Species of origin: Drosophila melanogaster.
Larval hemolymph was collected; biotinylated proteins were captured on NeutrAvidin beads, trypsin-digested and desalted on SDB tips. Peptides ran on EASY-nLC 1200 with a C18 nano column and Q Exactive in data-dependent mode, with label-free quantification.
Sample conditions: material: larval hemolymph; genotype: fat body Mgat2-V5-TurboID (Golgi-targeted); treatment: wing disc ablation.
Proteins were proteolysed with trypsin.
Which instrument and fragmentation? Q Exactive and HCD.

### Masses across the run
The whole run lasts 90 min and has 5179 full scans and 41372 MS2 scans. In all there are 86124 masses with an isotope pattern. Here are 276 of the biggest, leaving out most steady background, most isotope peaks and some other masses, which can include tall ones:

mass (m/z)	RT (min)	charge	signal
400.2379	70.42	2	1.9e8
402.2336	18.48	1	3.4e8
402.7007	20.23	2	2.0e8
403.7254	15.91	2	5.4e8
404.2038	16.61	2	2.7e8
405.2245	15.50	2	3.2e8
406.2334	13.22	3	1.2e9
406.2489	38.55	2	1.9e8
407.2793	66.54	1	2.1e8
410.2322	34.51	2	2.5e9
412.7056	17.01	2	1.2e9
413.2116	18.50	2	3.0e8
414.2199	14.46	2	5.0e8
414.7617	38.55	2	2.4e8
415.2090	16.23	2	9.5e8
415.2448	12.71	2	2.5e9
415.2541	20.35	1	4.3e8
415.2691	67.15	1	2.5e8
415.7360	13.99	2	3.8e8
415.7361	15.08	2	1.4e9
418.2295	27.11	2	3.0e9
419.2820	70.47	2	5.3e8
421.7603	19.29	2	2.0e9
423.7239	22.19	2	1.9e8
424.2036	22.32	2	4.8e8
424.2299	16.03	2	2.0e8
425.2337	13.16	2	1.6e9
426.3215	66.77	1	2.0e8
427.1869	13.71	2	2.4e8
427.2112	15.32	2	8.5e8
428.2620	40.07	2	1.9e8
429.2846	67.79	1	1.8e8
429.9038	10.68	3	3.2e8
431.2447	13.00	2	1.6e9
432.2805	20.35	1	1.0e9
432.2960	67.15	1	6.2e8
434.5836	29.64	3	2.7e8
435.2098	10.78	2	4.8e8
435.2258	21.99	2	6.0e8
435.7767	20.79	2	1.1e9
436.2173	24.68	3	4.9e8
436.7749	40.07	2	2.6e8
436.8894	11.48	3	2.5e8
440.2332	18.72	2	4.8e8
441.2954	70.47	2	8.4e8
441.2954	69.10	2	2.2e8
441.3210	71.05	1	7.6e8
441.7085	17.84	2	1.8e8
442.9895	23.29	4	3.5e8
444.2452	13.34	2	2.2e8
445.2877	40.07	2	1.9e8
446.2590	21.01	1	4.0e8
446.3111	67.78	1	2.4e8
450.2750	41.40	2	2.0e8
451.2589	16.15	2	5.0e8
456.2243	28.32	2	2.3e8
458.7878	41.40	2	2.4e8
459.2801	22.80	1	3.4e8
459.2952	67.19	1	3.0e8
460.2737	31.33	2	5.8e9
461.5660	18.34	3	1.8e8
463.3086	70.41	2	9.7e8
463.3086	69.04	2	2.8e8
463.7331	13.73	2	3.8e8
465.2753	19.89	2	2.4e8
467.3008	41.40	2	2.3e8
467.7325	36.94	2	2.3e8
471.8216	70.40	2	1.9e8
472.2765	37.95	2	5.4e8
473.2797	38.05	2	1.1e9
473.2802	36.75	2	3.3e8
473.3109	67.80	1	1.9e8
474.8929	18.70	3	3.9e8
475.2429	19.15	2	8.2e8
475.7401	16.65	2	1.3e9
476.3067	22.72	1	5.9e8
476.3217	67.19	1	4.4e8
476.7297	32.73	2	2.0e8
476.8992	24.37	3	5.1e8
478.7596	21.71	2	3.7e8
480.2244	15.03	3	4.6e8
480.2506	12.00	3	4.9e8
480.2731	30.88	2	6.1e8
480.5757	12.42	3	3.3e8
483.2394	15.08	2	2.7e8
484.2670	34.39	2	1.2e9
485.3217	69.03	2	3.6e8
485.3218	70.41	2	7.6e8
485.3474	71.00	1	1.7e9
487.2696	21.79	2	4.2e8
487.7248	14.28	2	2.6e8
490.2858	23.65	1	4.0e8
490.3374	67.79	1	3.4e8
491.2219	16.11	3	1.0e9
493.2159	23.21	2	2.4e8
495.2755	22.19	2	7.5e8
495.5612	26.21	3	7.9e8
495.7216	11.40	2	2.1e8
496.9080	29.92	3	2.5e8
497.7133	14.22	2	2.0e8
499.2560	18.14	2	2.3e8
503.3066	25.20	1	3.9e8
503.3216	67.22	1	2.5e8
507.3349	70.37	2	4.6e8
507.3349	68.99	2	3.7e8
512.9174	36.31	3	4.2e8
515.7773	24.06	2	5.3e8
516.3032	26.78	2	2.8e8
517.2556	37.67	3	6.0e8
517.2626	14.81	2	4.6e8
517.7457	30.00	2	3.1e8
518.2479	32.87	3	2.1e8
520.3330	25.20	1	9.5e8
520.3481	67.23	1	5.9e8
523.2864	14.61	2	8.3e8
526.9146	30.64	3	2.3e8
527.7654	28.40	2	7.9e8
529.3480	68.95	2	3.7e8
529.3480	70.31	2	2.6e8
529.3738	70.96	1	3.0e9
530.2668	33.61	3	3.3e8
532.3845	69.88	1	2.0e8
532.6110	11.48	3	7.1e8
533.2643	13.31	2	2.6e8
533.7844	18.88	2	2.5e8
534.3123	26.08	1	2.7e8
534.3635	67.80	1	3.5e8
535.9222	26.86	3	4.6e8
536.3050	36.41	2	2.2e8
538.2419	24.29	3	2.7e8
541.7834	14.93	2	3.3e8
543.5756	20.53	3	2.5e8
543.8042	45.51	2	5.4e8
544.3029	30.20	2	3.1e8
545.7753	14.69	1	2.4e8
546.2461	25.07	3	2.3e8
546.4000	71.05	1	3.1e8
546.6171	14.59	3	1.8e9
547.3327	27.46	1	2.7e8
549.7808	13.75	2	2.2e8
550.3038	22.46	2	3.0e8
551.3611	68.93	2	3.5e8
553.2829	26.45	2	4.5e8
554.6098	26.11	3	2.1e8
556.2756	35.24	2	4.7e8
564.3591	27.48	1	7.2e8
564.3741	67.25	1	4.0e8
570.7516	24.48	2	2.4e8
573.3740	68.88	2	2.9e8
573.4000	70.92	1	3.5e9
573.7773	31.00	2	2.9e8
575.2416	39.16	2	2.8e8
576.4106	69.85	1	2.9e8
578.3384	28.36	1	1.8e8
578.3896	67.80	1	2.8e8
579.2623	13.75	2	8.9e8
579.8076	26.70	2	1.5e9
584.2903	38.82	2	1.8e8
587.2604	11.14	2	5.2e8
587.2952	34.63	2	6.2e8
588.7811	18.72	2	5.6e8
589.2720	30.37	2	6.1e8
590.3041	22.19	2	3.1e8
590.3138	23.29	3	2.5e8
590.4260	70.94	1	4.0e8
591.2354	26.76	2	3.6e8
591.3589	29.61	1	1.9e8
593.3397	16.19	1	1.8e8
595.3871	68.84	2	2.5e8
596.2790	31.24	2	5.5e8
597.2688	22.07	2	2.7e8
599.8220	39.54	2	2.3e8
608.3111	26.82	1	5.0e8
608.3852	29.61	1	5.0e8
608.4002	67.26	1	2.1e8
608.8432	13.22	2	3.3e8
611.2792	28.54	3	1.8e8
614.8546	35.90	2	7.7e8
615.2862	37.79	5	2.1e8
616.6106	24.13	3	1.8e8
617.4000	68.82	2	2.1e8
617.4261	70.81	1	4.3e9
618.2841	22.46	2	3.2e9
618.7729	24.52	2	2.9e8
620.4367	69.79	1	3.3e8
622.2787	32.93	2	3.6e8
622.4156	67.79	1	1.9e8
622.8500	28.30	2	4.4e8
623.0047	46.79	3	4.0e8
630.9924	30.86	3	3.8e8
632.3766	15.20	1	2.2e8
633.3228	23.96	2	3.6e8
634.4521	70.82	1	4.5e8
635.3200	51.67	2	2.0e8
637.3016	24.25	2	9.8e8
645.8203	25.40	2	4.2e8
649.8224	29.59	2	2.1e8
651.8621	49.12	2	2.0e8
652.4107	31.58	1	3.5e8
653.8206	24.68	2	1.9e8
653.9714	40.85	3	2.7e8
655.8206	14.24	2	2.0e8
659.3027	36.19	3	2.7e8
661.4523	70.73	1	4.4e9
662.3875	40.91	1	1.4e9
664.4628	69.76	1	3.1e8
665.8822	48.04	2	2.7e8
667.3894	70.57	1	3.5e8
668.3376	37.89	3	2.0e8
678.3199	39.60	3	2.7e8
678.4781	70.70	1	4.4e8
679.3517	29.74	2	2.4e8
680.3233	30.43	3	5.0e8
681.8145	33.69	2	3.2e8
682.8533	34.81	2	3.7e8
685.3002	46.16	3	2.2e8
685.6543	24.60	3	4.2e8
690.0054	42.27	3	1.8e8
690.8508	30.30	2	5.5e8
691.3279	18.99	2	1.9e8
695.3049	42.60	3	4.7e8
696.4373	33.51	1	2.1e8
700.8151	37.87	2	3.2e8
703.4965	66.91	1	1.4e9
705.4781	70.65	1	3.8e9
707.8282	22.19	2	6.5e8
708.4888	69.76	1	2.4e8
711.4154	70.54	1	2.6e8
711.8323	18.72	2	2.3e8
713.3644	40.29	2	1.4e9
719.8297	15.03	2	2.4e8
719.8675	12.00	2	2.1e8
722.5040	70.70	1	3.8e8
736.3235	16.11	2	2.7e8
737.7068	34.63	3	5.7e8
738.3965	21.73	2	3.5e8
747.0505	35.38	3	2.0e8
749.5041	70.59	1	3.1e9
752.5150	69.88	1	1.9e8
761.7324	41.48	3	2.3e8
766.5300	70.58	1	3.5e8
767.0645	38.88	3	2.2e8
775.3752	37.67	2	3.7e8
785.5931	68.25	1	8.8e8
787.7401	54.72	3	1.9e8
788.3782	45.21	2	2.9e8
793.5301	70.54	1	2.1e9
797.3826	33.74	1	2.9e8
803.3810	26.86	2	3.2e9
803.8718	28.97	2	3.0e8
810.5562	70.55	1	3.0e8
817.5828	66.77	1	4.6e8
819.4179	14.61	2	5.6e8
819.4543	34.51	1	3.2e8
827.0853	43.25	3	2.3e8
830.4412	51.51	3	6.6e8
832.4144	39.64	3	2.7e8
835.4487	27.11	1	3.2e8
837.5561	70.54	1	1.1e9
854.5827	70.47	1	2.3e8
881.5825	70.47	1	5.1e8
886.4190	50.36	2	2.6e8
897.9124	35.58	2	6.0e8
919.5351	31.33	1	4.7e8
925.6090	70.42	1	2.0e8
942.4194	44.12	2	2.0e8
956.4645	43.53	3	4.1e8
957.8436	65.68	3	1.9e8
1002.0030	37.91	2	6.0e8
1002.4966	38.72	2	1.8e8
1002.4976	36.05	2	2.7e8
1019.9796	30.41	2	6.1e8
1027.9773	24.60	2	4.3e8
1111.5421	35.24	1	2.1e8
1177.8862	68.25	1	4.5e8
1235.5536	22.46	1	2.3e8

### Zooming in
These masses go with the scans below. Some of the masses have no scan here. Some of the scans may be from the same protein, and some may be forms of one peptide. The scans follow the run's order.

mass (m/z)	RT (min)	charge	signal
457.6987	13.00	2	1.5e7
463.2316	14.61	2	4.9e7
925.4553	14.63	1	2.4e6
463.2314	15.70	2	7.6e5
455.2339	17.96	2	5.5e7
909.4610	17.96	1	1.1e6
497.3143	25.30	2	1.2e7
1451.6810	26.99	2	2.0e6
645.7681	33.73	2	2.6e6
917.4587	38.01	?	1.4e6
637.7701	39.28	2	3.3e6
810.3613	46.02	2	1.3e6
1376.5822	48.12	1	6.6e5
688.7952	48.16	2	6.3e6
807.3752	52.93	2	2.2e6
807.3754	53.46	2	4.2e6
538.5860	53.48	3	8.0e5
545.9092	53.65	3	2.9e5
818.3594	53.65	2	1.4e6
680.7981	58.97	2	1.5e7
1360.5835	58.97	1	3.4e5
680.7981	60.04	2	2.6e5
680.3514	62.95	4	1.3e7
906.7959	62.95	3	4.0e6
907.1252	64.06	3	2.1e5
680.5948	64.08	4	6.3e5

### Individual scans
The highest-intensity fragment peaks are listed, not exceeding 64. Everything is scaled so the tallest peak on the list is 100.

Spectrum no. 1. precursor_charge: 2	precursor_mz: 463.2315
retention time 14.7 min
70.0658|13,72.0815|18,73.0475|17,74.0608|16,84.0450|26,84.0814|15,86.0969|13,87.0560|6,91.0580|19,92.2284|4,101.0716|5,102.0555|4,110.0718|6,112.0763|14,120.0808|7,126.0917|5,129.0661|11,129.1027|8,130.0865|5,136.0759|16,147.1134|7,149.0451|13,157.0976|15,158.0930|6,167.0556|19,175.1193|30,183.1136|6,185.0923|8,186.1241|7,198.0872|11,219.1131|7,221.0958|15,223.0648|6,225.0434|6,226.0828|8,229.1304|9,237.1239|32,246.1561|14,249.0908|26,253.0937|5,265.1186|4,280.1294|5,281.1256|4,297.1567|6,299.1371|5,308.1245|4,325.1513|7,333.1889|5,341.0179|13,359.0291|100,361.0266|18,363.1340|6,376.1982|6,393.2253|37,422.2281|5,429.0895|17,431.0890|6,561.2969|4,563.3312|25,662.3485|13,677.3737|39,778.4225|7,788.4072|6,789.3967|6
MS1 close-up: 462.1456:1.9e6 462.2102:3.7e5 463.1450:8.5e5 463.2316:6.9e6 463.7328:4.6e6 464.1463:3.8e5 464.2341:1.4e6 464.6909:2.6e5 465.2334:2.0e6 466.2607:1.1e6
Peak identities: 72.08 [V immonium], 74.06 [T immonium], 87.06 [N immonium], 120.08 [F immonium], 158.09 [y1-NH3], 175.12 [y1], 185.09 [b2-CH4SO], 221.10 [a2], 229.13 [y2-NH3], 246.16 [y2], 249.09 [b2], 299.14 [b3-CH4SO], 363.13 [b3], 376.20 [y3-NH3], 393.23 [y3], 563.33 [y5], 677.37 [y6], 778.42 [y7]
Best hit: M(+15.99)TNVAFAR - 99%
Source protein: Larval serum protein 1 alpha chain (Lsp1alpha, P11995)

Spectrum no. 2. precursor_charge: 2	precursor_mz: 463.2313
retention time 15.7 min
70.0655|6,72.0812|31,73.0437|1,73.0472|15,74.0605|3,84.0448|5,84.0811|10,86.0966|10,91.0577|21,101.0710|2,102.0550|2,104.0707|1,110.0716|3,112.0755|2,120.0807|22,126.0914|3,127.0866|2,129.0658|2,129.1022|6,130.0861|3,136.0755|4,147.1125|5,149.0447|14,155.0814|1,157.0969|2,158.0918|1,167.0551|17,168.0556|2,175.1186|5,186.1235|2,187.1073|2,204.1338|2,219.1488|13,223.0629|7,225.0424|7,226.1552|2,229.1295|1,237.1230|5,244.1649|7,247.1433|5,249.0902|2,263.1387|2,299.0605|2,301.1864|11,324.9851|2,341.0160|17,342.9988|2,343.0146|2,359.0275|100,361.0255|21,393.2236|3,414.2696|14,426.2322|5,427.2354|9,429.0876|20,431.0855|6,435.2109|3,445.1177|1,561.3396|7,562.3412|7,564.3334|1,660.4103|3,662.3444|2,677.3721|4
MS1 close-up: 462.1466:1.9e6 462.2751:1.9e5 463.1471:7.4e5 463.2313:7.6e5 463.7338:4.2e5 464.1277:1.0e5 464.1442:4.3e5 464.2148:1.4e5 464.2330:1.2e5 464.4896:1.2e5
Peak identities: none
Best hit: unassigned

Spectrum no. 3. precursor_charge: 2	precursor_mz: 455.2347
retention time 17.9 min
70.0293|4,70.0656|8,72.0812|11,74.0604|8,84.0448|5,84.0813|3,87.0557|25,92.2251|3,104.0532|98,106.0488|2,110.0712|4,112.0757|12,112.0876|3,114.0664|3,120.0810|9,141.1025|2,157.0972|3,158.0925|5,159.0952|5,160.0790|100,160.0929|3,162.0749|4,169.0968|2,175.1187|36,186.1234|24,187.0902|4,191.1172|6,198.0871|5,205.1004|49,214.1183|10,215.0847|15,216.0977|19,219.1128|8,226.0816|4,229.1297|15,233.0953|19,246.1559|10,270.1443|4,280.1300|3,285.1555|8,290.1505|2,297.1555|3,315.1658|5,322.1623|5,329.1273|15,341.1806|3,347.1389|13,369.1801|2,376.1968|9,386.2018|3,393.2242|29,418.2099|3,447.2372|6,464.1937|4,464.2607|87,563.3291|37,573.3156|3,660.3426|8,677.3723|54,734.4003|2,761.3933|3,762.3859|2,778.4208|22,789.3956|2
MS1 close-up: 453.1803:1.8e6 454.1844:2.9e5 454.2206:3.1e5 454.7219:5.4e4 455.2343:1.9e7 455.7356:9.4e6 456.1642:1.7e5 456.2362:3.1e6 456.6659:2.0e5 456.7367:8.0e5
Relative to scan 1, the neutral mass is about 15.99 Da lighter. Shared peaks include that scan's y1, y2, y3, y5, y6 and y7. Moved by the same mass: scan 1's b2 to 233.10, b3 to 347.14.
Peak identities: 72.08 [V immonium], 74.06 [T immonium], 87.06 [N immonium], 104.05 [M immonium], 112.09 [R-NH3 immonium], 120.08 [F immonium], 158.09 [y1-NH3], 175.12 [y1], 186.12 [NV-CO internal], 191.12 [AF-CO internal], 198.09 [TN-H2O internal], 205.10 [a2], 214.12 [NV internal], 215.08 [b2-H2O], 216.10 [TN internal], 219.11 [AF internal], 229.13 [y2-NH3], 233.10 [b2], 246.16 [y2], 285.16 [NVA internal], 290.15 [AFA internal], 297.16 [TNV-H2O internal], 315.17 [TNV internal], 329.13 [b3-H2O], 347.14 [b3], 376.20 [y3-NH3], 386.20 [TNVA internal], 393.22 [y3], 447.24 [y4-NH3], 464.26 [y4], 563.33 [y5], 660.34 [y6-NH3], 677.37 [y6], 761.39 [y7-NH3], 778.42 [y7]
Best hit: MTNVAFAR - 99%
Source protein: Larval serum protein 1 alpha chain (Lsp1alpha, P11995)

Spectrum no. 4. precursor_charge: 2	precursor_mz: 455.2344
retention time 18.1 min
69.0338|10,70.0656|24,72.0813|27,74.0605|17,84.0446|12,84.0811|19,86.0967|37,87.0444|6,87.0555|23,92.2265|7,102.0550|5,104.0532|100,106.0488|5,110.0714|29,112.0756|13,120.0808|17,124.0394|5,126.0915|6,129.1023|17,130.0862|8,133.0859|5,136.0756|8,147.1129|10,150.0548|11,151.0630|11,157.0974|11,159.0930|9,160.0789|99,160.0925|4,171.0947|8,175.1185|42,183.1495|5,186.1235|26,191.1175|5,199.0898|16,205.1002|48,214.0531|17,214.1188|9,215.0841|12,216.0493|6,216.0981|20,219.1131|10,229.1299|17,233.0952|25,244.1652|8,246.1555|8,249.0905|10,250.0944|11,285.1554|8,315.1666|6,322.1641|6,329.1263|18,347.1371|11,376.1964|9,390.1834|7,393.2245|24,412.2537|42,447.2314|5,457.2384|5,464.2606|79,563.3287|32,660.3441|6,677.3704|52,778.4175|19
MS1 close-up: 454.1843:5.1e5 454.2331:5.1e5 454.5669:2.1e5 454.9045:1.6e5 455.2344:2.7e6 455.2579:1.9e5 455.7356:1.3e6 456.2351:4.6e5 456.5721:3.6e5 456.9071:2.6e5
The same precursor as scan 3 and at about the same time. Recurring here: that scan's b3, y1, y2, y3, y4, y5, y6 and y7.
Peak identities: 72.08 [V immonium], 74.06 [T immonium], 87.06 [N immonium], 104.05 [M immonium], 120.08 [F immonium], 175.12 [y1], 186.12 [NV-CO internal], 191.12 [AF-CO internal], 205.10 [a2], 214.12 [NV internal], 215.08 [b2-H2O], 216.10 [TN internal], 219.11 [AF internal], 229.13 [y2-NH3], 233.10 [b2], 246.16 [y2], 285.16 [NVA internal], 315.17 [TNV internal], 329.13 [b3-H2O], 347.14 [b3], 376.20 [y3-NH3], 393.22 [y3], 447.23 [y4-NH3], 464.26 [y4], 563.33 [y5], 660.34 [y6-NH3], 677.37 [y6], 778.42 [y7]
Best hit: MTNVAFAR - 99%
Source protein: Larval serum protein 1 alpha chain (Lsp1alpha, P11995)

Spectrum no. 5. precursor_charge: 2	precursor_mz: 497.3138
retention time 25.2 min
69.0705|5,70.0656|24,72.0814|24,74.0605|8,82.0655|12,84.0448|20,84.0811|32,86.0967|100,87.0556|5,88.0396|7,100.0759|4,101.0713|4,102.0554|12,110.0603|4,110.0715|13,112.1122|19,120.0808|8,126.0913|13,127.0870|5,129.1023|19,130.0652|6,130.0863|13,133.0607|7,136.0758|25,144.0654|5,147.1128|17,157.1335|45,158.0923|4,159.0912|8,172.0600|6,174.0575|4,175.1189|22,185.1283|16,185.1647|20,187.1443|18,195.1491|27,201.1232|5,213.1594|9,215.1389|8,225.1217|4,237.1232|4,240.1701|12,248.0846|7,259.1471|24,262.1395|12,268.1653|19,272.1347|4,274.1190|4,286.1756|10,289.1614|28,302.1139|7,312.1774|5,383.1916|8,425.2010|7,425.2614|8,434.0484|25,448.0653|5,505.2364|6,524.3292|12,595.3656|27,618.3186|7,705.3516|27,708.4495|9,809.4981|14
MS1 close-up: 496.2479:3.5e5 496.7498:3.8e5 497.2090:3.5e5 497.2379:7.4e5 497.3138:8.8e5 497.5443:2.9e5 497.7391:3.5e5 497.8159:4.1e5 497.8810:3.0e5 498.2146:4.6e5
Peak identities: 72.08 [V immonium], 74.06 [T immonium], 86.10 [L/I immonium], 110.07 [H immonium], 157.13 [a2], 158.09 [y1-NH3], 175.12 [y1], 185.13 [b2], 268.17 [b3-H2O], 286.18 [b3], 312.18 [y2], 425.26 [y3], 524.33 [y4], 595.37 [y5], 708.45 [y6], 809.50 [y7]
Best hit: ALTLAVIHR - 99%
Source protein: Larval serum protein 1 alpha chain (Lsp1alpha, P11995)

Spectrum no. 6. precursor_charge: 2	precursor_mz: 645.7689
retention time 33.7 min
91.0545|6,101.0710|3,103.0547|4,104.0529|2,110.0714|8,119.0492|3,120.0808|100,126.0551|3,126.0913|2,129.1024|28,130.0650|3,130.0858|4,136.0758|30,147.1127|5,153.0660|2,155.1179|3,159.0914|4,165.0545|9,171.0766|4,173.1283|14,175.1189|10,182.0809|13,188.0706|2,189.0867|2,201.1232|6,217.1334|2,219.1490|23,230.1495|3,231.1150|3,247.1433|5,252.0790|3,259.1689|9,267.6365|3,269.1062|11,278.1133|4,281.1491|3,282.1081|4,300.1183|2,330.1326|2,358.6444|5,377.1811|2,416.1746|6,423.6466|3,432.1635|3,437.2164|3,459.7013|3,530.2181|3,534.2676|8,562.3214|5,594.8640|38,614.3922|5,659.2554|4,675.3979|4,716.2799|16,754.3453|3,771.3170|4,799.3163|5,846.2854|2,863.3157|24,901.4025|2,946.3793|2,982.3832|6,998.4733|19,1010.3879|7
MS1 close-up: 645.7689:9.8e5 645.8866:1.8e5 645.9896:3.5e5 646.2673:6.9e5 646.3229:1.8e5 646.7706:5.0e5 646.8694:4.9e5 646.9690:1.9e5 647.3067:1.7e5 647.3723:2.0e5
Peak identities: 104.05 [M immonium], 110.07 [H immonium], 120.08 [F immonium], 136.08 [Y immonium], 182.08 [y1], 219.15 [FV-CO internal], 247.14 [FV internal], 269.11 [b2], 281.15 [y2], 330.13 [b5++], 358.64 [b6++], 416.17 [b3], 423.65 [b7-NH3++], 432.16 [b7++], 530.22 [b4], 659.26 [b5], 716.28 [b6], 799.32 [b7-CH4SO], 846.29 [b7-NH3], 863.32 [b7], 982.38 [a8], 1010.39 [b8]
Best hit: MHFNEGM(+15.99)FVY - 99%
Source protein: Larval serum protein 1 alpha chain (Lsp1alpha, P11995)

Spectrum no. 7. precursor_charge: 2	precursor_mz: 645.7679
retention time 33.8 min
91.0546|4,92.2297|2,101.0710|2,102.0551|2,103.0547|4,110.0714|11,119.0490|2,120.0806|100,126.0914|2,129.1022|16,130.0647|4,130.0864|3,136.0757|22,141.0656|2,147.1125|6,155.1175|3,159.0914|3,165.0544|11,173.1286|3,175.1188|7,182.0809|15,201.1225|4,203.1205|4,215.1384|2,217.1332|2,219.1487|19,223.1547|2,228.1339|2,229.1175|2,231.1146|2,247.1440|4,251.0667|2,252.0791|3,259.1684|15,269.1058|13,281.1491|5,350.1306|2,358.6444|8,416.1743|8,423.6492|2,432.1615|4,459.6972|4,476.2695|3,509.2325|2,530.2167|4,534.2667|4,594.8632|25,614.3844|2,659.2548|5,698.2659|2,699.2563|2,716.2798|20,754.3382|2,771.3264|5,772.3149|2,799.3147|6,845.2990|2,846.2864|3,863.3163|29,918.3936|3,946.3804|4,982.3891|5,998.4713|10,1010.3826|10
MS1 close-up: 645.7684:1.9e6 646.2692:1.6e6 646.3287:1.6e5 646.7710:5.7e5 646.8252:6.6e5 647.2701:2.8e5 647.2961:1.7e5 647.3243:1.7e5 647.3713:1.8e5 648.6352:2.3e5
The same precursor as scan 6 and at about the same time. Shared peaks include that scan's b5, b6, b6++, b7, b7++, b8, y1 and y2.
Peak identities: 102.06 [E immonium], 110.07 [H immonium], 120.08 [F immonium], 136.08 [Y immonium], 182.08 [y1], 219.15 [FV-CO internal], 247.14 [FV internal], 269.11 [b2], 281.15 [y2], 350.13 [b6-NH3++], 358.64 [b6++], 416.17 [b3], 423.65 [b7-NH3++], 432.16 [b7++], 530.22 [b4], 659.25 [b5], 698.27 [b6-H2O], 699.26 [b6-NH3], 716.28 [b6], 799.31 [b7-CH4SO], 845.30 [b7-H2O], 846.29 [b7-NH3], 863.32 [b7], 946.38 [b8-CH4SO], 982.39 [a8], 1010.38 [b8]
Best hit: MHFNEGM(+15.99)FVY - 99%
Source protein: Larval serum protein 1 alpha chain (Lsp1alpha, P11995)

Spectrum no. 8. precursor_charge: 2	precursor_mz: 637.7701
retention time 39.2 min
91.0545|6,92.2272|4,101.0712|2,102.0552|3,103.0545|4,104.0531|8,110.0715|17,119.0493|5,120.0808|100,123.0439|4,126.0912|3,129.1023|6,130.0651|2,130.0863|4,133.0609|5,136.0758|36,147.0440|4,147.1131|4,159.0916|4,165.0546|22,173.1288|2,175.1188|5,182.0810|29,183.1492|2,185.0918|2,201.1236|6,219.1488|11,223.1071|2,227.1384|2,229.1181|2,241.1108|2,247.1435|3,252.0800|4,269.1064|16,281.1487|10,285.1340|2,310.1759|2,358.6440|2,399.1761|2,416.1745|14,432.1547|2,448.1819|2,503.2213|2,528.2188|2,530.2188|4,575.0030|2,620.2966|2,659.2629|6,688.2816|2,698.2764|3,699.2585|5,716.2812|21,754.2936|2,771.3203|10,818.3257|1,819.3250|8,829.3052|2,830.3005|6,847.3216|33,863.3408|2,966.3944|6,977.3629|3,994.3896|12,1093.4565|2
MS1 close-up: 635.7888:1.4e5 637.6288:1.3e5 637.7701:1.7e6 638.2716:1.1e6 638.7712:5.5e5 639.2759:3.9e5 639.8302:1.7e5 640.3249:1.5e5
Compared with scan 7, the neutral mass is about 16.00 Da lighter. The peaks in common include scan 7's b2, b3, b4, b5, b6, b6++, y1 and y2. Moved by the same mass: scan 7's b7 to 847.32, b8 to 994.39.
Peak identities: 102.06 [E immonium], 104.05 [M immonium], 110.07 [H immonium], 120.08 [F immonium], 136.08 [Y immonium], 182.08 [y1], 219.15 [FV-CO internal], 241.11 [a2], 247.14 [FV internal], 269.11 [b2], 281.15 [y2], 285.13 [HF internal], 358.64 [b6++], 399.18 [HFN internal], 416.17 [b3], 432.15 [NEGM internal], 448.18 [FNEG internal], 528.22 [HFNE internal], 530.22 [b4], 659.26 [b5], 688.28 [a6], 698.28 [b6-H2O], 699.26 [b6-NH3], 716.28 [b6], 819.33 [a7], 829.31 [b7-H2O], 830.30 [b7-NH3], 847.32 [b7], 966.39 [a8], 977.36 [b8-NH3], 994.39 [b8], 1093.46 [b9]
Best hit: MHFNEGMFVY - 99%
Source protein: Larval serum protein 1 alpha chain (Lsp1alpha, P11995)

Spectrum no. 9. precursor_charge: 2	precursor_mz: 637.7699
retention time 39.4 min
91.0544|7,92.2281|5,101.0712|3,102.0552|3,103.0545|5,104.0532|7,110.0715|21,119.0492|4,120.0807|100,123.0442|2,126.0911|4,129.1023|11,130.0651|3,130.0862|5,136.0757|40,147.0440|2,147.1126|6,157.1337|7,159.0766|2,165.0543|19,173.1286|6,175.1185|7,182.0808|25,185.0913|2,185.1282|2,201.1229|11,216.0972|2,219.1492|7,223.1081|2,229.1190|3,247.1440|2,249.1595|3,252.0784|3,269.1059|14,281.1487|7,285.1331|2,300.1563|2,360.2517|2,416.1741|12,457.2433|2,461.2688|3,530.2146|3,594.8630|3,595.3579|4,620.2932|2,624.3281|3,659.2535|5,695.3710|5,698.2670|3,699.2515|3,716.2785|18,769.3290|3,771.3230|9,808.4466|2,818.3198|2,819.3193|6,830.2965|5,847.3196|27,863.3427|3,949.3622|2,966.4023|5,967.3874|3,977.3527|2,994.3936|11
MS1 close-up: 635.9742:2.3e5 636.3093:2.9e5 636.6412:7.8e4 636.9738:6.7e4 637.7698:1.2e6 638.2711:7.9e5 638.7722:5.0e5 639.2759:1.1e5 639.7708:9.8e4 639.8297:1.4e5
Same precursor as scan 8 and at about the same time. Recurring here: scan 8's b3, b4, b5, b6, b7, b8, y1 and y2.
Peak identities: 102.06 [E immonium], 104.05 [M immonium], 110.07 [H immonium], 120.08 [F immonium], 136.08 [Y immonium], 182.08 [y1], 219.15 [FV-CO internal], 247.14 [FV internal], 269.11 [b2], 281.15 [y2], 285.13 [HF internal], 416.17 [b3], 530.21 [b4], 659.25 [b5], 698.27 [b6-H2O], 699.25 [b6-NH3], 716.28 [b6], 819.32 [a7], 830.30 [b7-NH3], 847.32 [b7], 977.35 [b8-NH3], 994.39 [b8]
Best hit: MHFNEGMFVY - 99%
Source protein: Larval serum protein 1 alpha chain (Lsp1alpha, P11995)

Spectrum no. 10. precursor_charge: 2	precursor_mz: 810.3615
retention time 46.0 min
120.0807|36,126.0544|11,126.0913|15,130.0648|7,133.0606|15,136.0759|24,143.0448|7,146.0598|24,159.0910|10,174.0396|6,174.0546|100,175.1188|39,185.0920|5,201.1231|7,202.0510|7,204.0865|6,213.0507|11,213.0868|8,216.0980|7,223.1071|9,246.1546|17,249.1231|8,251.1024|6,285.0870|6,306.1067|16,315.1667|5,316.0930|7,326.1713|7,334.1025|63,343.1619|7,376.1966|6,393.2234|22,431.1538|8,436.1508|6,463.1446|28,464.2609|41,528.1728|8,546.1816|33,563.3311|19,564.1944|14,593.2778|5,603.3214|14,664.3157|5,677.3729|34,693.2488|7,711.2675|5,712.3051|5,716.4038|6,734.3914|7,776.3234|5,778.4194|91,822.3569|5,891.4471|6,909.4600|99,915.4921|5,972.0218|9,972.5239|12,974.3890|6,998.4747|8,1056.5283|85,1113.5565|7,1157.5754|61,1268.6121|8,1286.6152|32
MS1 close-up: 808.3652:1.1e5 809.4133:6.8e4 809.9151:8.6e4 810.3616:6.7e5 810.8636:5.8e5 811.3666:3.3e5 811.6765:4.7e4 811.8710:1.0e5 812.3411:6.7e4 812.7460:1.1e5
Compared with scan 3, the neutral mass is about 710.25 Da heavier. Recurring here: scan 3's y1, y2, y3, y4, y5, y6 and y7.
Peak identities: 120.08 [F immonium], 159.09 [W immonium], 175.12 [y1], 216.10 [TN internal], 246.15 [y2], 249.12 [TF internal], 306.11 [a2], 315.17 [TNV internal], 316.09 [b2-H2O], 334.10 [b2], 376.20 [y3-NH3], 393.22 [y3], 463.14 [b3], 464.26 [y4], 546.18 [b4-H2O], 563.33 [y5], 564.19 [b4], 677.37 [y6], 693.25 [b5-H2O], 711.27 [b5], 778.42 [y7], 891.45 [y8-H2O], 909.46 [y8], 1056.53 [y9], 1157.58 [y10], 1268.61 [y11-H2O], 1286.62 [y11]
Best hit: DW(+31.99)ETFMTNVAFAR - 90%
Source protein: Larval serum protein 1 alpha chain (Lsp1alpha, P11995)

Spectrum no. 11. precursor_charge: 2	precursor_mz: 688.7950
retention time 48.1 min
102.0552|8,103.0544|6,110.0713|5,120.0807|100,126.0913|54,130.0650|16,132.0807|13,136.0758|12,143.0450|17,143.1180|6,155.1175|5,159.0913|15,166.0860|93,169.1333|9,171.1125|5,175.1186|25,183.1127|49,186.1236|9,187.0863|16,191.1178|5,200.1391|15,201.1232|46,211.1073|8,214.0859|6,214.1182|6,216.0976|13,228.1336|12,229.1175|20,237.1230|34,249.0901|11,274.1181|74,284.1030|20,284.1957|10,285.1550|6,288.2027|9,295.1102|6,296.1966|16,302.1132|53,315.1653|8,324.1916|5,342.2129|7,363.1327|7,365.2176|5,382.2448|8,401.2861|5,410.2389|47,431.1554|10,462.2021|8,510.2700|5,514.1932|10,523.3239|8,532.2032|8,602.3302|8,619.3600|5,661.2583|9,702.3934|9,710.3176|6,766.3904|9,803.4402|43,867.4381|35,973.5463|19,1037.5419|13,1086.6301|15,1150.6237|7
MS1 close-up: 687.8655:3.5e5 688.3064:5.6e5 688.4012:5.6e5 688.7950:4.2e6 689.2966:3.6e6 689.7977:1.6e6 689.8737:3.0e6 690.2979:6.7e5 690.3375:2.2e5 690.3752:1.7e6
Peak identities: 102.06 [E immonium], 120.08 [F immonium], 159.09 [W immonium], 166.09 [y1], 237.12 [y2], 274.12 [a2], 284.10 [b2-H2O], 285.16 [NVA internal], 302.11 [b2], 315.17 [TNV internal], 363.13 [M(+15.99)TN internal], 431.16 [b3], 462.20 [M(+15.99)TNV internal], 514.19 [b4-H2O], 532.20 [b4], 661.26 [b5-H2O]
Best hit: DWETFM(+15.99)TNVAF - 99%
Source protein: Larval serum protein 1 alpha chain (Lsp1alpha, P11995)

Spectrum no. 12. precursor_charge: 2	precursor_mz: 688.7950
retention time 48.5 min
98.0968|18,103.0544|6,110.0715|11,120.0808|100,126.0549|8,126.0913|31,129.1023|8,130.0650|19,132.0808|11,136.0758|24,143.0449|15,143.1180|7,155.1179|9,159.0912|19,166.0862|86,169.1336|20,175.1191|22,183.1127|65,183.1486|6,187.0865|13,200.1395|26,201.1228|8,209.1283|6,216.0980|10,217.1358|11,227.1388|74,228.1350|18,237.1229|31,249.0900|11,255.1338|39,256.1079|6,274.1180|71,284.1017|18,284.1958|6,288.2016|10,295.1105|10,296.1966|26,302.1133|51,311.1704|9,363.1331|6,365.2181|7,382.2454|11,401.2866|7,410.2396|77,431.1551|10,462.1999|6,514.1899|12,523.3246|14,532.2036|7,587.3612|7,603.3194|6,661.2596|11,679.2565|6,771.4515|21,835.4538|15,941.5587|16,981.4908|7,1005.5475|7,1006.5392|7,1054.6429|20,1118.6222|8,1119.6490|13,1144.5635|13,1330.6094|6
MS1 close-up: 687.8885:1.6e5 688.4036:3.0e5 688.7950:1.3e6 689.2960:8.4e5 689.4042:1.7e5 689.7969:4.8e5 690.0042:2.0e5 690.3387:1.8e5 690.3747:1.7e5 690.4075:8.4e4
The same precursor as scan 11 and at about the same time. The peaks in common include scan 11's b2, b3, b4, y1 and y2.
Peak identities: 120.08 [F immonium], 159.09 [W immonium], 166.09 [y1], 237.12 [y2], 274.12 [a2], 284.10 [b2-H2O], 302.11 [b2], 363.13 [M(+15.99)TN internal], 431.16 [b3], 462.20 [M(+15.99)TNV internal], 514.19 [b4-H2O], 532.20 [b4], 661.26 [b5-H2O]
Best hit: DWETFM(+15.99)TNVAF - 99%
Source protein: Larval serum protein 1 alpha chain (Lsp1alpha, P11995)

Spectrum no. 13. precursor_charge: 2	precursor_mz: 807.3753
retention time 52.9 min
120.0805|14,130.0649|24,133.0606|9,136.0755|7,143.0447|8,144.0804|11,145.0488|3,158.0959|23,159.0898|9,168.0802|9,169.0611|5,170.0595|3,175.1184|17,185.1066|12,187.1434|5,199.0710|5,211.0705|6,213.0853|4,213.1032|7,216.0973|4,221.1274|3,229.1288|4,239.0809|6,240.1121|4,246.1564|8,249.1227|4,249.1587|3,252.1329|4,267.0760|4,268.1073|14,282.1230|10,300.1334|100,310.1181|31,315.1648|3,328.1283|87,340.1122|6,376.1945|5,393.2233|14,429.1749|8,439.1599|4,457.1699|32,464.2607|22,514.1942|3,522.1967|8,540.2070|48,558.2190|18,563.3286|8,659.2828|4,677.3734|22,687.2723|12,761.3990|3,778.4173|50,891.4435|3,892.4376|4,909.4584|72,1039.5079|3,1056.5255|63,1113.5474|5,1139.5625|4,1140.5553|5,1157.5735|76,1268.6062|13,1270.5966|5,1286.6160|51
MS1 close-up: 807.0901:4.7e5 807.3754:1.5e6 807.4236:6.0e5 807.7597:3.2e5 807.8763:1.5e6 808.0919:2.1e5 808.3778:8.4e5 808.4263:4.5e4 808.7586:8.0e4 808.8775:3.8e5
Relative to scan 10, the neutral mass is about 5.97 Da lighter. Recurring here: scan 10's y4, y5, y6, y7, y8, y9, y10 and y11. Shifted by that mass: that scan's b2 to 328.13, b3 to 457.17, b4 to 558.22.
Peak identities: 120.08 [F immonium], 159.09 [W immonium], 175.12 [y1], 216.10 [TN internal], 221.13 [TF-CO internal], 229.13 [y2-NH3], 246.16 [y2], 249.12 [TF internal], 300.13 [a2], 310.12 [b2-H2O], 315.16 [TNV internal], 328.13 [b2], 376.19 [y3-NH3], 393.22 [y3], 429.17 [a3], 439.16 [b3-H2O], 457.17 [b3], 464.26 [y4], 540.21 [b4-H2O], 558.22 [b4], 563.33 [y5], 677.37 [y6], 687.27 [b5-H2O], 761.40 [y7-NH3], 778.42 [y7], 891.44 [y8-H2O], 892.44 [y8-NH3], 909.46 [y8], 1039.51 [y9-NH3], 1056.53 [y9], 1139.56 [y10-H2O], 1140.56 [y10-NH3], 1157.57 [y10], 1268.61 [y11-H2O], 1286.62 [y11]
Best hit: (+26.02)-DWETFMTNVAFAR - 85%
Source protein: Larval serum protein 1 alpha chain (Lsp1alpha, P11995)

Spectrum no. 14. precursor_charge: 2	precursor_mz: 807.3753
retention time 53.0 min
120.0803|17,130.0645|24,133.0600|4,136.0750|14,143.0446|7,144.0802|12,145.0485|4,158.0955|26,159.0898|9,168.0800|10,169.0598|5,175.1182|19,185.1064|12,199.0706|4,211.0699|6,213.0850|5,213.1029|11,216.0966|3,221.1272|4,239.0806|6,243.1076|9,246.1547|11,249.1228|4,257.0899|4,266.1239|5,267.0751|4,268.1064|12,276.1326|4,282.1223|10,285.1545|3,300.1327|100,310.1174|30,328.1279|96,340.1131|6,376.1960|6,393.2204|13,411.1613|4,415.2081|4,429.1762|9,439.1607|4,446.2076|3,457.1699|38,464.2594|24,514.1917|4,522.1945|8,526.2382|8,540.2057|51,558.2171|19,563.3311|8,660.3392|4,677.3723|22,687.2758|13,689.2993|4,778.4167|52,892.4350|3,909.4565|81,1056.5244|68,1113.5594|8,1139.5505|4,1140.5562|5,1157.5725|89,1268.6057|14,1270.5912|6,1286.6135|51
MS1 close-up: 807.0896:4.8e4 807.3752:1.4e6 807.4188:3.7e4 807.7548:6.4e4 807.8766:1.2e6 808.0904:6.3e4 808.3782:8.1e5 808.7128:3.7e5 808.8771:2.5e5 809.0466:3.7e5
Same precursor as scan 13 and at about the same time. Recurring here: that scan's y4, y5, y6, y7, y8, y9, y10 and y11.
Peak identities: 120.08 [F immonium], 159.09 [W immonium], 175.12 [y1], 216.10 [TN internal], 221.13 [TF-CO internal], 246.15 [y2], 249.12 [TF internal], 285.15 [NVA internal], 300.13 [a2], 310.12 [b2-H2O], 328.13 [b2], 376.20 [y3-NH3], 393.22 [y3], 429.18 [a3], 439.16 [b3-H2O], 446.21 [MTNV internal], 457.17 [b3], 464.26 [y4], 540.21 [b4-H2O], 558.22 [b4], 563.33 [y5], 660.34 [y6-NH3], 677.37 [y6], 687.28 [b5-H2O], 778.42 [y7], 892.44 [y8-NH3], 909.46 [y8], 1056.52 [y9], 1140.56 [y10-NH3], 1157.57 [y10], 1268.61 [y11-H2O], 1286.61 [y11]
Best hit: (+26.02)-DWETFMTNVAFAR - 85%
Source protein: Larval serum protein 1 alpha chain (Lsp1alpha, P11995)

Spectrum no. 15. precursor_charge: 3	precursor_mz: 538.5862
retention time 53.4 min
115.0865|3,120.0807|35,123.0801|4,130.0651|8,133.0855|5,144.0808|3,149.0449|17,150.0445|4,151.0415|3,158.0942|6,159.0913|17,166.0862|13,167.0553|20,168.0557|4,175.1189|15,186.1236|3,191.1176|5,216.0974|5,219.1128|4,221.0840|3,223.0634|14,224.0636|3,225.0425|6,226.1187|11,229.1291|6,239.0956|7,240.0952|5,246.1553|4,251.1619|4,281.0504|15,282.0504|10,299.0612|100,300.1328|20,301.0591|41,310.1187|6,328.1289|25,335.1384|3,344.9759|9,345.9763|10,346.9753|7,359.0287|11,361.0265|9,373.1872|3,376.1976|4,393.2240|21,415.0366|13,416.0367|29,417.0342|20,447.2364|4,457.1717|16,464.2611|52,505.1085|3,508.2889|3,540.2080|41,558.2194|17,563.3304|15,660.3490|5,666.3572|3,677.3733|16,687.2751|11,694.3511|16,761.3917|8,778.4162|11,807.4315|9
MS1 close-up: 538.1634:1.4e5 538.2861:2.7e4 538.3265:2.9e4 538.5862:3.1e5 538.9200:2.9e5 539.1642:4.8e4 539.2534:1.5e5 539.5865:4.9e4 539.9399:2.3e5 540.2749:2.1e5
Same neutral mass as scan 13, in a different charge state. Shared peaks include scan 13's b4, y1, y2, y3, y4, y5, y6 and y7.
Peak identities: 120.08 [F immonium], 158.09 [y1-NH3], 159.09 [W immonium], 175.12 [y1], 191.12 [AF-CO internal], 216.10 [TN internal], 219.11 [AF internal], 229.13 [y2-NH3], 246.16 [y2], 300.13 [a2], 310.12 [b2-H2O], 328.13 [b2], 376.20 [y3-NH3], 393.22 [y3], 447.24 [y4-NH3], 457.17 [b3], 464.26 [y4], 540.21 [b4-H2O], 558.22 [b4], 563.33 [y5], 660.35 [y6-NH3], 677.37 [y6], 687.28 [b5-H2O], 761.39 [y7-NH3], 778.42 [y7]
Best hit: (+26.02)-DWETFMTNVAFAR - 90%
Source protein: Larval serum protein 1 alpha chain (Lsp1alpha, P11995)

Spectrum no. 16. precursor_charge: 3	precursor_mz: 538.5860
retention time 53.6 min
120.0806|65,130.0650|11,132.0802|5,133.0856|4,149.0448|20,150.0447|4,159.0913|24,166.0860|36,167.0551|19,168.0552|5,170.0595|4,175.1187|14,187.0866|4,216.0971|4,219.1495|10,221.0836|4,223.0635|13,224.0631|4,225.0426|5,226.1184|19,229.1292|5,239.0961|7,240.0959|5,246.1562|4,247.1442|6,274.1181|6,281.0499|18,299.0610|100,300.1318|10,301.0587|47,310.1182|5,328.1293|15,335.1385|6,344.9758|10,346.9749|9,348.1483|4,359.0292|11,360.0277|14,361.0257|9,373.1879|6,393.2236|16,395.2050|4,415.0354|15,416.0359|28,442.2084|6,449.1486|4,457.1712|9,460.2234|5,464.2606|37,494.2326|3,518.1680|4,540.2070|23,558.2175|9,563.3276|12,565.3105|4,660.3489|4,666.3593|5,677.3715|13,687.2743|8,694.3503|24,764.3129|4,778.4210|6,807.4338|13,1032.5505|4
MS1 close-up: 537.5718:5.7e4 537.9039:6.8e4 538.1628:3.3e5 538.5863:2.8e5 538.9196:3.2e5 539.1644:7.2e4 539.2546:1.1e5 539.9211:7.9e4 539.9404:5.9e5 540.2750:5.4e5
Same neutral mass as scan 13, at another charge. Recurring here: scan 13's b4, y1, y2, y3, y4, y5, y6 and y7.
Peak identities: 120.08 [F immonium], 159.09 [W immonium], 175.12 [y1], 229.13 [y2-NH3], 246.16 [y2], 300.13 [a2], 310.12 [b2-H2O], 328.13 [b2], 393.22 [y3], 457.17 [b3], 464.26 [y4], 540.21 [b4-H2O], 558.22 [b4], 563.33 [y5], 660.35 [y6-NH3], 677.37 [y6], 687.27 [b5-H2O], 778.42 [y7]
Best hit: (+26.02)-DWETFMTNVAFAR - 85%
Source protein: Larval serum protein 1 alpha chain (Lsp1alpha, P11995)

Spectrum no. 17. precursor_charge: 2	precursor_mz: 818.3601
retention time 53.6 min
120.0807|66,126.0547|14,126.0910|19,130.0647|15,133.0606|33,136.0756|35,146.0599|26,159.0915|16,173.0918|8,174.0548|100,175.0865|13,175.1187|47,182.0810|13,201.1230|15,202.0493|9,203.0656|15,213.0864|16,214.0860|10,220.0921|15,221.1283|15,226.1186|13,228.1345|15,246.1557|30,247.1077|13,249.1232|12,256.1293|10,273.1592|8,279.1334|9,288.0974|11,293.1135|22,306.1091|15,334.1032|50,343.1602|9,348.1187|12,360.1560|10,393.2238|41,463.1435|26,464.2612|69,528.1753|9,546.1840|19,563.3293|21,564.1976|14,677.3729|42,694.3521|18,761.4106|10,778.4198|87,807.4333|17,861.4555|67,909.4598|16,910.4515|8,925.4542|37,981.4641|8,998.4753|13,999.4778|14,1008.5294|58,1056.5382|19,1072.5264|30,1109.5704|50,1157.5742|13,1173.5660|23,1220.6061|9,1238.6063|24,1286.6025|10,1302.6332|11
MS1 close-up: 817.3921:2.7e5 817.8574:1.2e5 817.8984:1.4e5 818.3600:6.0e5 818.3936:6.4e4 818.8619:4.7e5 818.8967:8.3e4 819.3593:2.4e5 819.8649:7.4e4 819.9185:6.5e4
Relative to scan 10, this peptide measures about 16.00 Da heavier. Shared peaks include scan 10's b4, y1, y2, y3, y4, y5, y6 and y7. Moved by the same mass: that scan's y8 to 925.45, y9 to 1072.53, y10 to 1173.57.
Peak identities: 120.08 [F immonium], 159.09 [W immonium], 175.12 [y1], 221.13 [TF-CO internal], 246.16 [y2], 249.12 [TF internal], 306.11 [a2], 334.10 [b2], 348.12 [W(+31.99)E internal], 393.22 [y3], 463.14 [b3], 464.26 [y4], 546.18 [b4-H2O], 563.33 [y5], 564.20 [b4], 677.37 [y6], 778.42 [y7], 861.46 [y8-CH4SO], 925.45 [y8], 1008.53 [y9-CH4SO], 1072.53 [y9], 1109.57 [y10-CH4SO], 1173.57 [y10]
Best hit: DW(+31.99)ETFM(+15.99)TNVAFAR - 90%
Source protein: Larval serum protein 1 alpha chain (Lsp1alpha, P11995)

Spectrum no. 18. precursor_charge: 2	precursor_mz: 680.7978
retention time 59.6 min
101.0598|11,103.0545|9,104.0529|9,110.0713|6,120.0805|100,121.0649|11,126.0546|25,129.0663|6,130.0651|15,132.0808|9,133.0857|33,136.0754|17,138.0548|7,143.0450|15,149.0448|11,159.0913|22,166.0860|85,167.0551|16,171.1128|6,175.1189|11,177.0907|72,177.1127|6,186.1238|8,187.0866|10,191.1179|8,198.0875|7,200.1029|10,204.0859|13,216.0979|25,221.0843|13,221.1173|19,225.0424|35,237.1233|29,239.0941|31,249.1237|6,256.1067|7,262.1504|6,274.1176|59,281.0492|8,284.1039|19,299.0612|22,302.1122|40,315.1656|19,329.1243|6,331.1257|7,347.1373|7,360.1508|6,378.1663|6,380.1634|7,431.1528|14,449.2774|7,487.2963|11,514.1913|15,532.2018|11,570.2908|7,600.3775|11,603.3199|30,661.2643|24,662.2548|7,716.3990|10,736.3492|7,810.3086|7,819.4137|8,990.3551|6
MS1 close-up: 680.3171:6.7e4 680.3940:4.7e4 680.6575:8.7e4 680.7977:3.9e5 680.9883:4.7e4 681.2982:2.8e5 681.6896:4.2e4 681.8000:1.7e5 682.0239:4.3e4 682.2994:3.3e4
Against scan 11, this peptide measures about 15.99 Da lighter. The peaks in common include that scan's b2, b3, b4, y1 and y2.
Peak identities: 104.05 [M immonium], 120.08 [F immonium], 159.09 [W immonium], 166.09 [y1], 237.12 [y2], 274.12 [a2], 284.10 [b2-H2O], 302.11 [b2], 315.17 [TNV internal], 329.12 [MTN-H2O internal], 347.14 [MTN internal], 360.15 [ETF-H2O internal], 378.17 [ETF internal], 380.16 [TFM internal], 431.15 [b3], 514.19 [b4-H2O], 532.20 [b4], 661.26 [b5-H2O], 810.31 [b6]
Best hit: DWETFMTNVAF - 99%
Source protein: Larval serum protein 1 alpha chain (Lsp1alpha, P11995)

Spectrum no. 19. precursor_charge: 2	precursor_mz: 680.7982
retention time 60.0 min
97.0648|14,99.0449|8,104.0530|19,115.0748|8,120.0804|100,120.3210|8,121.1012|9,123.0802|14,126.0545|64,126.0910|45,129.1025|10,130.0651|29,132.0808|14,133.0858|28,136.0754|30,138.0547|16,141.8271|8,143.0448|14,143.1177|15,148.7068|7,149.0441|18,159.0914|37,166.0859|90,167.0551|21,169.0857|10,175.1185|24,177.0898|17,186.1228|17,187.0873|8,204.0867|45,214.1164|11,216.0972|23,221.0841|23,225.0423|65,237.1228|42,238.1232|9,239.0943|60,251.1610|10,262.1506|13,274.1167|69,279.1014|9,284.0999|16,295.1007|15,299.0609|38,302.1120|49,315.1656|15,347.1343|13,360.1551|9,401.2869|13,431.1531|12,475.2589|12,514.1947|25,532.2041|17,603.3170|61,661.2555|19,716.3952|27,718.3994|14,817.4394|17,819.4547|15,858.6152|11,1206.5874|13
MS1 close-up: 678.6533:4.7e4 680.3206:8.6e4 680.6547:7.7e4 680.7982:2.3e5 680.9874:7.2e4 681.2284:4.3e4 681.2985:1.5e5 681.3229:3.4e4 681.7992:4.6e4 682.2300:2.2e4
Same precursor as scan 18 and at about the same time. The peaks in common include that scan's b2, b3, b4, y1 and y2.
Peak identities: 104.05 [M immonium], 120.08 [F immonium], 159.09 [W immonium], 166.09 [y1], 237.12 [y2], 274.12 [a2], 284.10 [b2-H2O], 302.11 [b2], 315.17 [TNV internal], 431.15 [b3], 514.19 [b4-H2O], 532.20 [b4], 661.26 [b5-H2O]
Best hit: DWETFMTNVAF - 99%
Source protein: Larval serum protein 1 alpha chain (Lsp1alpha, P11995)

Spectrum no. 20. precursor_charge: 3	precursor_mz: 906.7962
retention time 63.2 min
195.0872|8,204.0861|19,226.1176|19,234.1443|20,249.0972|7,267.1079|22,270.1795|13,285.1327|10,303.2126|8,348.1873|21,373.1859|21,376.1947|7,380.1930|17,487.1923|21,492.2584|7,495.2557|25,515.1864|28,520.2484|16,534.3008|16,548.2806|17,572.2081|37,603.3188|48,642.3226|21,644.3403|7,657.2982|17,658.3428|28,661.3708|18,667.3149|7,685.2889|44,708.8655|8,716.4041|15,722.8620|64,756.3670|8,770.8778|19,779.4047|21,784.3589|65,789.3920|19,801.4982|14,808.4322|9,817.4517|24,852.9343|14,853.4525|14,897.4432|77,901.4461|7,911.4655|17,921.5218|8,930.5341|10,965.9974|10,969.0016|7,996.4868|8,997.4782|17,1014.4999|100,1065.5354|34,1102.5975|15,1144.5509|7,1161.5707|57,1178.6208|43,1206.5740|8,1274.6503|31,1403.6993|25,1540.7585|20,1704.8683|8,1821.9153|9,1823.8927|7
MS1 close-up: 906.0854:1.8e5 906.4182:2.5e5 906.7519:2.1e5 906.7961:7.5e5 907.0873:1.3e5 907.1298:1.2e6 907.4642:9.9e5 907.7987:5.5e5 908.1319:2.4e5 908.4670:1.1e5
Peak identities: 195.09 [HG internal], 226.12 [PQ internal], 234.14 [y2], 249.10 [HE-H2O internal], 267.11 [HE internal], 270.18 [GLV internal], 285.13 [FH internal], 348.19 [y3], 373.19 [FPQ internal], 380.19 [IHE internal], 487.19 [a4], 495.26 [y4], 515.19 [b4], 548.28 [PAIHE internal], 572.21 [b5], 642.32 [y5], 657.30 [a6], 658.34 [b12++], 685.29 [b6], 722.86 [b13++], 756.37 [a7], 770.88 [y12++], 779.40 [b14++], 784.36 [b7], 789.39 [y6], 852.93 [b15++], 897.44 [b8], 911.47 [y15++], 996.49 [y8-H2O], 997.48 [y8-NH3], 1014.50 [y8], 1065.54 [b10], 1102.60 [y19++], 1144.55 [y9-NH3], 1161.57 [y9], 1178.62 [b11], 1274.65 [y10], 1403.70 [y11], 1540.76 [y12], 1704.87 [b15], 1821.92 [y15]
Best hit: DDFHGLVLPAIHEIFPQFFFNSK - 99%
Source protein: Larval serum protein 1 alpha chain (Lsp1alpha, P11995)

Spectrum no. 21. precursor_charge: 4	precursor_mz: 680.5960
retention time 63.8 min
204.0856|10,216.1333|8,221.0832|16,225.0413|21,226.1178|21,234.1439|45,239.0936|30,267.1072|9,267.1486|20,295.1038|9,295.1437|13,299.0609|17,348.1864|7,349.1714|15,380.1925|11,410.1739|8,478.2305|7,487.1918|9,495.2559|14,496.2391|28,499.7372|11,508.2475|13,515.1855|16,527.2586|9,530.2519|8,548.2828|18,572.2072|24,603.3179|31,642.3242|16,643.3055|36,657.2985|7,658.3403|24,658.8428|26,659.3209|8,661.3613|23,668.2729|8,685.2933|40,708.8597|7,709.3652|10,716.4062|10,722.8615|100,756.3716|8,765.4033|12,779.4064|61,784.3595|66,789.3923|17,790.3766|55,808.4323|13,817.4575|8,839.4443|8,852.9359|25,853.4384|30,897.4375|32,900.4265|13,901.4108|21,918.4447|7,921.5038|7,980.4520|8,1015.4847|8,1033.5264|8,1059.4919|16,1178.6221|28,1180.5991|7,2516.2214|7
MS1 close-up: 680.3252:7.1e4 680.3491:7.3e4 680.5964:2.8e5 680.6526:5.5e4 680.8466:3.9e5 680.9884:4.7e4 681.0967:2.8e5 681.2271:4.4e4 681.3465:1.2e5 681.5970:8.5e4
Relative to scan 20, this peptide measures about 0.99 Da heavier. Shared peaks include scan 20's b7, b8, b11, b12++, b13++, b14++, b15++ and y2. Moved by the same mass: that scan's y3 to 349.17, y4 to 496.24, y5 to 643.31, y6 to 790.38, y8 to 1015.48.
Peak identities: 216.13 [y2-H2O], 226.12 [PQ internal], 234.14 [y2], 267.11 [HE internal], 267.15 [FF-CO internal], 295.14 [FF internal], 349.17 [y3], 380.19 [IHE internal], 478.23 [y4-H2O], 487.19 [a4], 496.24 [y4], 499.74 [y8-NH3++], 508.25 [y8++], 515.19 [b4], 527.26 [HEIF internal], 548.28 [PAIHE internal], 572.21 [b5], 643.31 [y5], 657.30 [a6], 658.34 [b12++], 658.84 [b12++ isotope], 661.36 [PAIHEI internal], 685.29 [b6], 722.86 [b13++], 779.41 [b14++], 784.36 [b7], 790.38 [y6], 852.94 [b15++], 853.44 [b15++ isotope], 897.44 [b8], 900.43 [y7-H2O], 901.41 [y7-NH3], 918.44 [y7], 1015.48 [y8], 1178.62 [b11]
Best hit: DDFHGLVLPAIHEIFPQFFFN(+0.98)SK - 95%
Source protein: Larval serum protein 1 alpha chain (Lsp1alpha, P11995)

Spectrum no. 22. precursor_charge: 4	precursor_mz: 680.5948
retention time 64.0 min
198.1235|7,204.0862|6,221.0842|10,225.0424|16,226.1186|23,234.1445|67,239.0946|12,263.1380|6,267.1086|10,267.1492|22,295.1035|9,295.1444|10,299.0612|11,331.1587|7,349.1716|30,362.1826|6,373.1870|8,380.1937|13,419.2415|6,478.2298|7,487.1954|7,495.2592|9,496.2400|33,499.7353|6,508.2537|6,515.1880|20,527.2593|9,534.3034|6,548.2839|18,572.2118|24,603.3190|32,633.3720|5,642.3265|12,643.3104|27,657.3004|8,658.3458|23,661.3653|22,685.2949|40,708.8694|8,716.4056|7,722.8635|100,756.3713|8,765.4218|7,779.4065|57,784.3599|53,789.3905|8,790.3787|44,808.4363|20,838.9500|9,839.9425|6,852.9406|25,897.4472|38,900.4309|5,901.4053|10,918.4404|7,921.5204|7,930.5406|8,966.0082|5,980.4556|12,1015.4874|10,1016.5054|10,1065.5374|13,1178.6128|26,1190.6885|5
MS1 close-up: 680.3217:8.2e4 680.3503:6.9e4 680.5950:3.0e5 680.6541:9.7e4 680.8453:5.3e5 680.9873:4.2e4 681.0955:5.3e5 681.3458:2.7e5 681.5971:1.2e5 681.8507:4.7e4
The same precursor as scan 21 and at about the same time. The peaks in common include that scan's b15++, y2, y3, y4, y5, y6, y7 and y8.
Peak identities: 198.12 [PQ-CO internal], 226.12 [PQ internal], 234.14 [y2], 267.11 [HE internal], 267.15 [FF-CO internal], 295.14 [FF internal], 331.16 [y3-H2O], 349.17 [y3], 362.18 [IHE-H2O internal], 373.19 [FPQ internal], 380.19 [IHE internal], 419.24 [PAIH internal], 478.23 [y4-H2O], 487.20 [a4], 496.24 [y4], 499.74 [y8-NH3++], 515.19 [b4], 527.26 [HEIF internal], 548.28 [PAIHE internal], 572.21 [b5], 643.31 [y5], 657.30 [a6], 658.35 [b12++], 661.37 [PAIHEI internal], 685.29 [b6], 722.86 [b13++], 756.37 [a7], 779.41 [b14++], 784.36 [b7], 790.38 [y6], 852.94 [b15++], 897.45 [b8], 900.43 [y7-H2O], 901.41 [y7-NH3], 918.44 [y7], 1015.49 [y8], 1065.54 [b10], 1178.61 [b11]
Best hit: DDFHGLVLPAIHEIFPQFFFN(+0.98)SK - 99%
Source protein: Larval serum protein 1 alpha chain (Lsp1alpha, P11995)

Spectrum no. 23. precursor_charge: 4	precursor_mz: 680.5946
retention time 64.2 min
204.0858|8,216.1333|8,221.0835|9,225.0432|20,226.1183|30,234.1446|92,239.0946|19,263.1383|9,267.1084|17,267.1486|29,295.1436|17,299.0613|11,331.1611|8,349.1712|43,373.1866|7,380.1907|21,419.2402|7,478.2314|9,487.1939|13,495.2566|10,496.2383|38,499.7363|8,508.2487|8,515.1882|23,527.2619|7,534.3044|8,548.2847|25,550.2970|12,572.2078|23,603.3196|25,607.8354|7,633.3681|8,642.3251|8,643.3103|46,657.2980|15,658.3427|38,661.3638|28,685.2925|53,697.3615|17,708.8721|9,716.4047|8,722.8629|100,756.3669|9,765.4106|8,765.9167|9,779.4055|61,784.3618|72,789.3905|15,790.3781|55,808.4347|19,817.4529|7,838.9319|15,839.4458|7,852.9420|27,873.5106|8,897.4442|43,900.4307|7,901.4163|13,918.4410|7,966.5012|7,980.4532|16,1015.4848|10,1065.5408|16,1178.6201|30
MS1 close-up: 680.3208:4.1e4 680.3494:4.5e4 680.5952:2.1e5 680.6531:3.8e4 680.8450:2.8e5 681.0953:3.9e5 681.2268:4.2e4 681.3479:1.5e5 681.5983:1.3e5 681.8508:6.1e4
The same precursor as scan 22 and at about the same time. Recurring here: scan 22's b15++, y2, y3, y4, y5, y6, y7 and y8.
Peak identities: 216.13 [y2-H2O], 226.12 [PQ internal], 234.14 [y2], 267.11 [HE internal], 267.15 [FF-CO internal], 295.14 [FF internal], 331.16 [y3-H2O], 349.17 [y3], 373.19 [FPQ internal], 380.19 [IHE internal], 419.24 [PAIH internal], 478.23 [y4-H2O], 487.19 [a4], 496.24 [y4], 499.74 [y8-NH3++], 508.25 [y8++], 515.19 [b4], 527.26 [HEIF internal], 548.28 [PAIHE internal], 572.21 [b5], 643.31 [y5], 657.30 [a6], 658.34 [b12++], 661.36 [PAIHEI internal], 685.29 [b6], 722.86 [b13++], 756.37 [a7], 779.41 [b14++], 784.36 [b7], 790.38 [y6], 852.94 [b15++], 897.44 [b8], 900.43 [y7-H2O], 901.42 [y7-NH3], 918.44 [y7], 1015.48 [y8], 1065.54 [b10], 1178.62 [b11]
Best hit: DDFHGLVLPAIHEIFPQFFFN(+0.98)SK - 99%
Source protein: Larval serum protein 1 alpha chain (Lsp1alpha, P11995)

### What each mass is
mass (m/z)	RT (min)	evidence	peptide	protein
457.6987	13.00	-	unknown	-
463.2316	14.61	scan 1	M(+15.99)TNVAFAR	Lsp1alpha
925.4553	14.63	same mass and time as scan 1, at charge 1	M(+15.99)TNVAFAR	Lsp1alpha
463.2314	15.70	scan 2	unknown	-
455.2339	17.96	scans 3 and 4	MTNVAFAR	Lsp1alpha
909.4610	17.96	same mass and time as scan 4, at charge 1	MTNVAFAR	Lsp1alpha
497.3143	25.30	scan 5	ALTLAVIHR	Lsp1alpha
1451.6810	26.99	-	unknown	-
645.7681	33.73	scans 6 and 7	MHFNEGM(+15.99)FVY	Lsp1alpha
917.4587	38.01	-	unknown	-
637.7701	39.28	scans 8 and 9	MHFNEGMFVY	Lsp1alpha
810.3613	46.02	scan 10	DW(+31.99)ETFMTNVAFAR	Lsp1alpha
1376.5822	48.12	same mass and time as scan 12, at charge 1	DWETFM(+15.99)TNVAF	Lsp1alpha
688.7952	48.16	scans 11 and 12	DWETFM(+15.99)TNVAF	Lsp1alpha
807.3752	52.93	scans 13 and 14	(+26.02)-DWETFMTNVAFAR	Lsp1alpha
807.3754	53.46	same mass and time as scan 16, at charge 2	(+26.02)-DWETFMTNVAFAR	Lsp1alpha
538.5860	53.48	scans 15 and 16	(+26.02)-DWETFMTNVAFAR	Lsp1alpha
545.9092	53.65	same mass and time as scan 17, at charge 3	DW(+31.99)ETFM(+15.99)TNVAFAR	Lsp1alpha
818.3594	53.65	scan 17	DW(+31.99)ETFM(+15.99)TNVAFAR	Lsp1alpha
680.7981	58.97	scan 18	DWETFMTNVAF	Lsp1alpha
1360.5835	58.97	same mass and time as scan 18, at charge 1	DWETFMTNVAF	Lsp1alpha
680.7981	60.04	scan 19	DWETFMTNVAF	Lsp1alpha
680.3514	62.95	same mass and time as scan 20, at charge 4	DDFHGLVLPAIHEIFPQFFFNSK	Lsp1alpha
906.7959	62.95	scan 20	DDFHGLVLPAIHEIFPQFFFNSK	Lsp1alpha
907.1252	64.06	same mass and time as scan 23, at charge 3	DDFHGLVLPAIHEIFPQFFFN(+0.98)SK	Lsp1alpha
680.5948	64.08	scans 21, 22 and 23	DDFHGLVLPAIHEIFPQFFFN(+0.98)SK	Lsp1alpha

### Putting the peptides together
- Scans 1, 3, 4, 5, 6, 7, 8, 9, 10, 11, 12, 13, 14, 15, 16, 17, 18, 19, 20, 21, 22 and 23: 6 peptides of Larval serum protein 1 alpha chain (Lsp1alpha, P11995). These scans cover residues 118-172 of its 816 residues.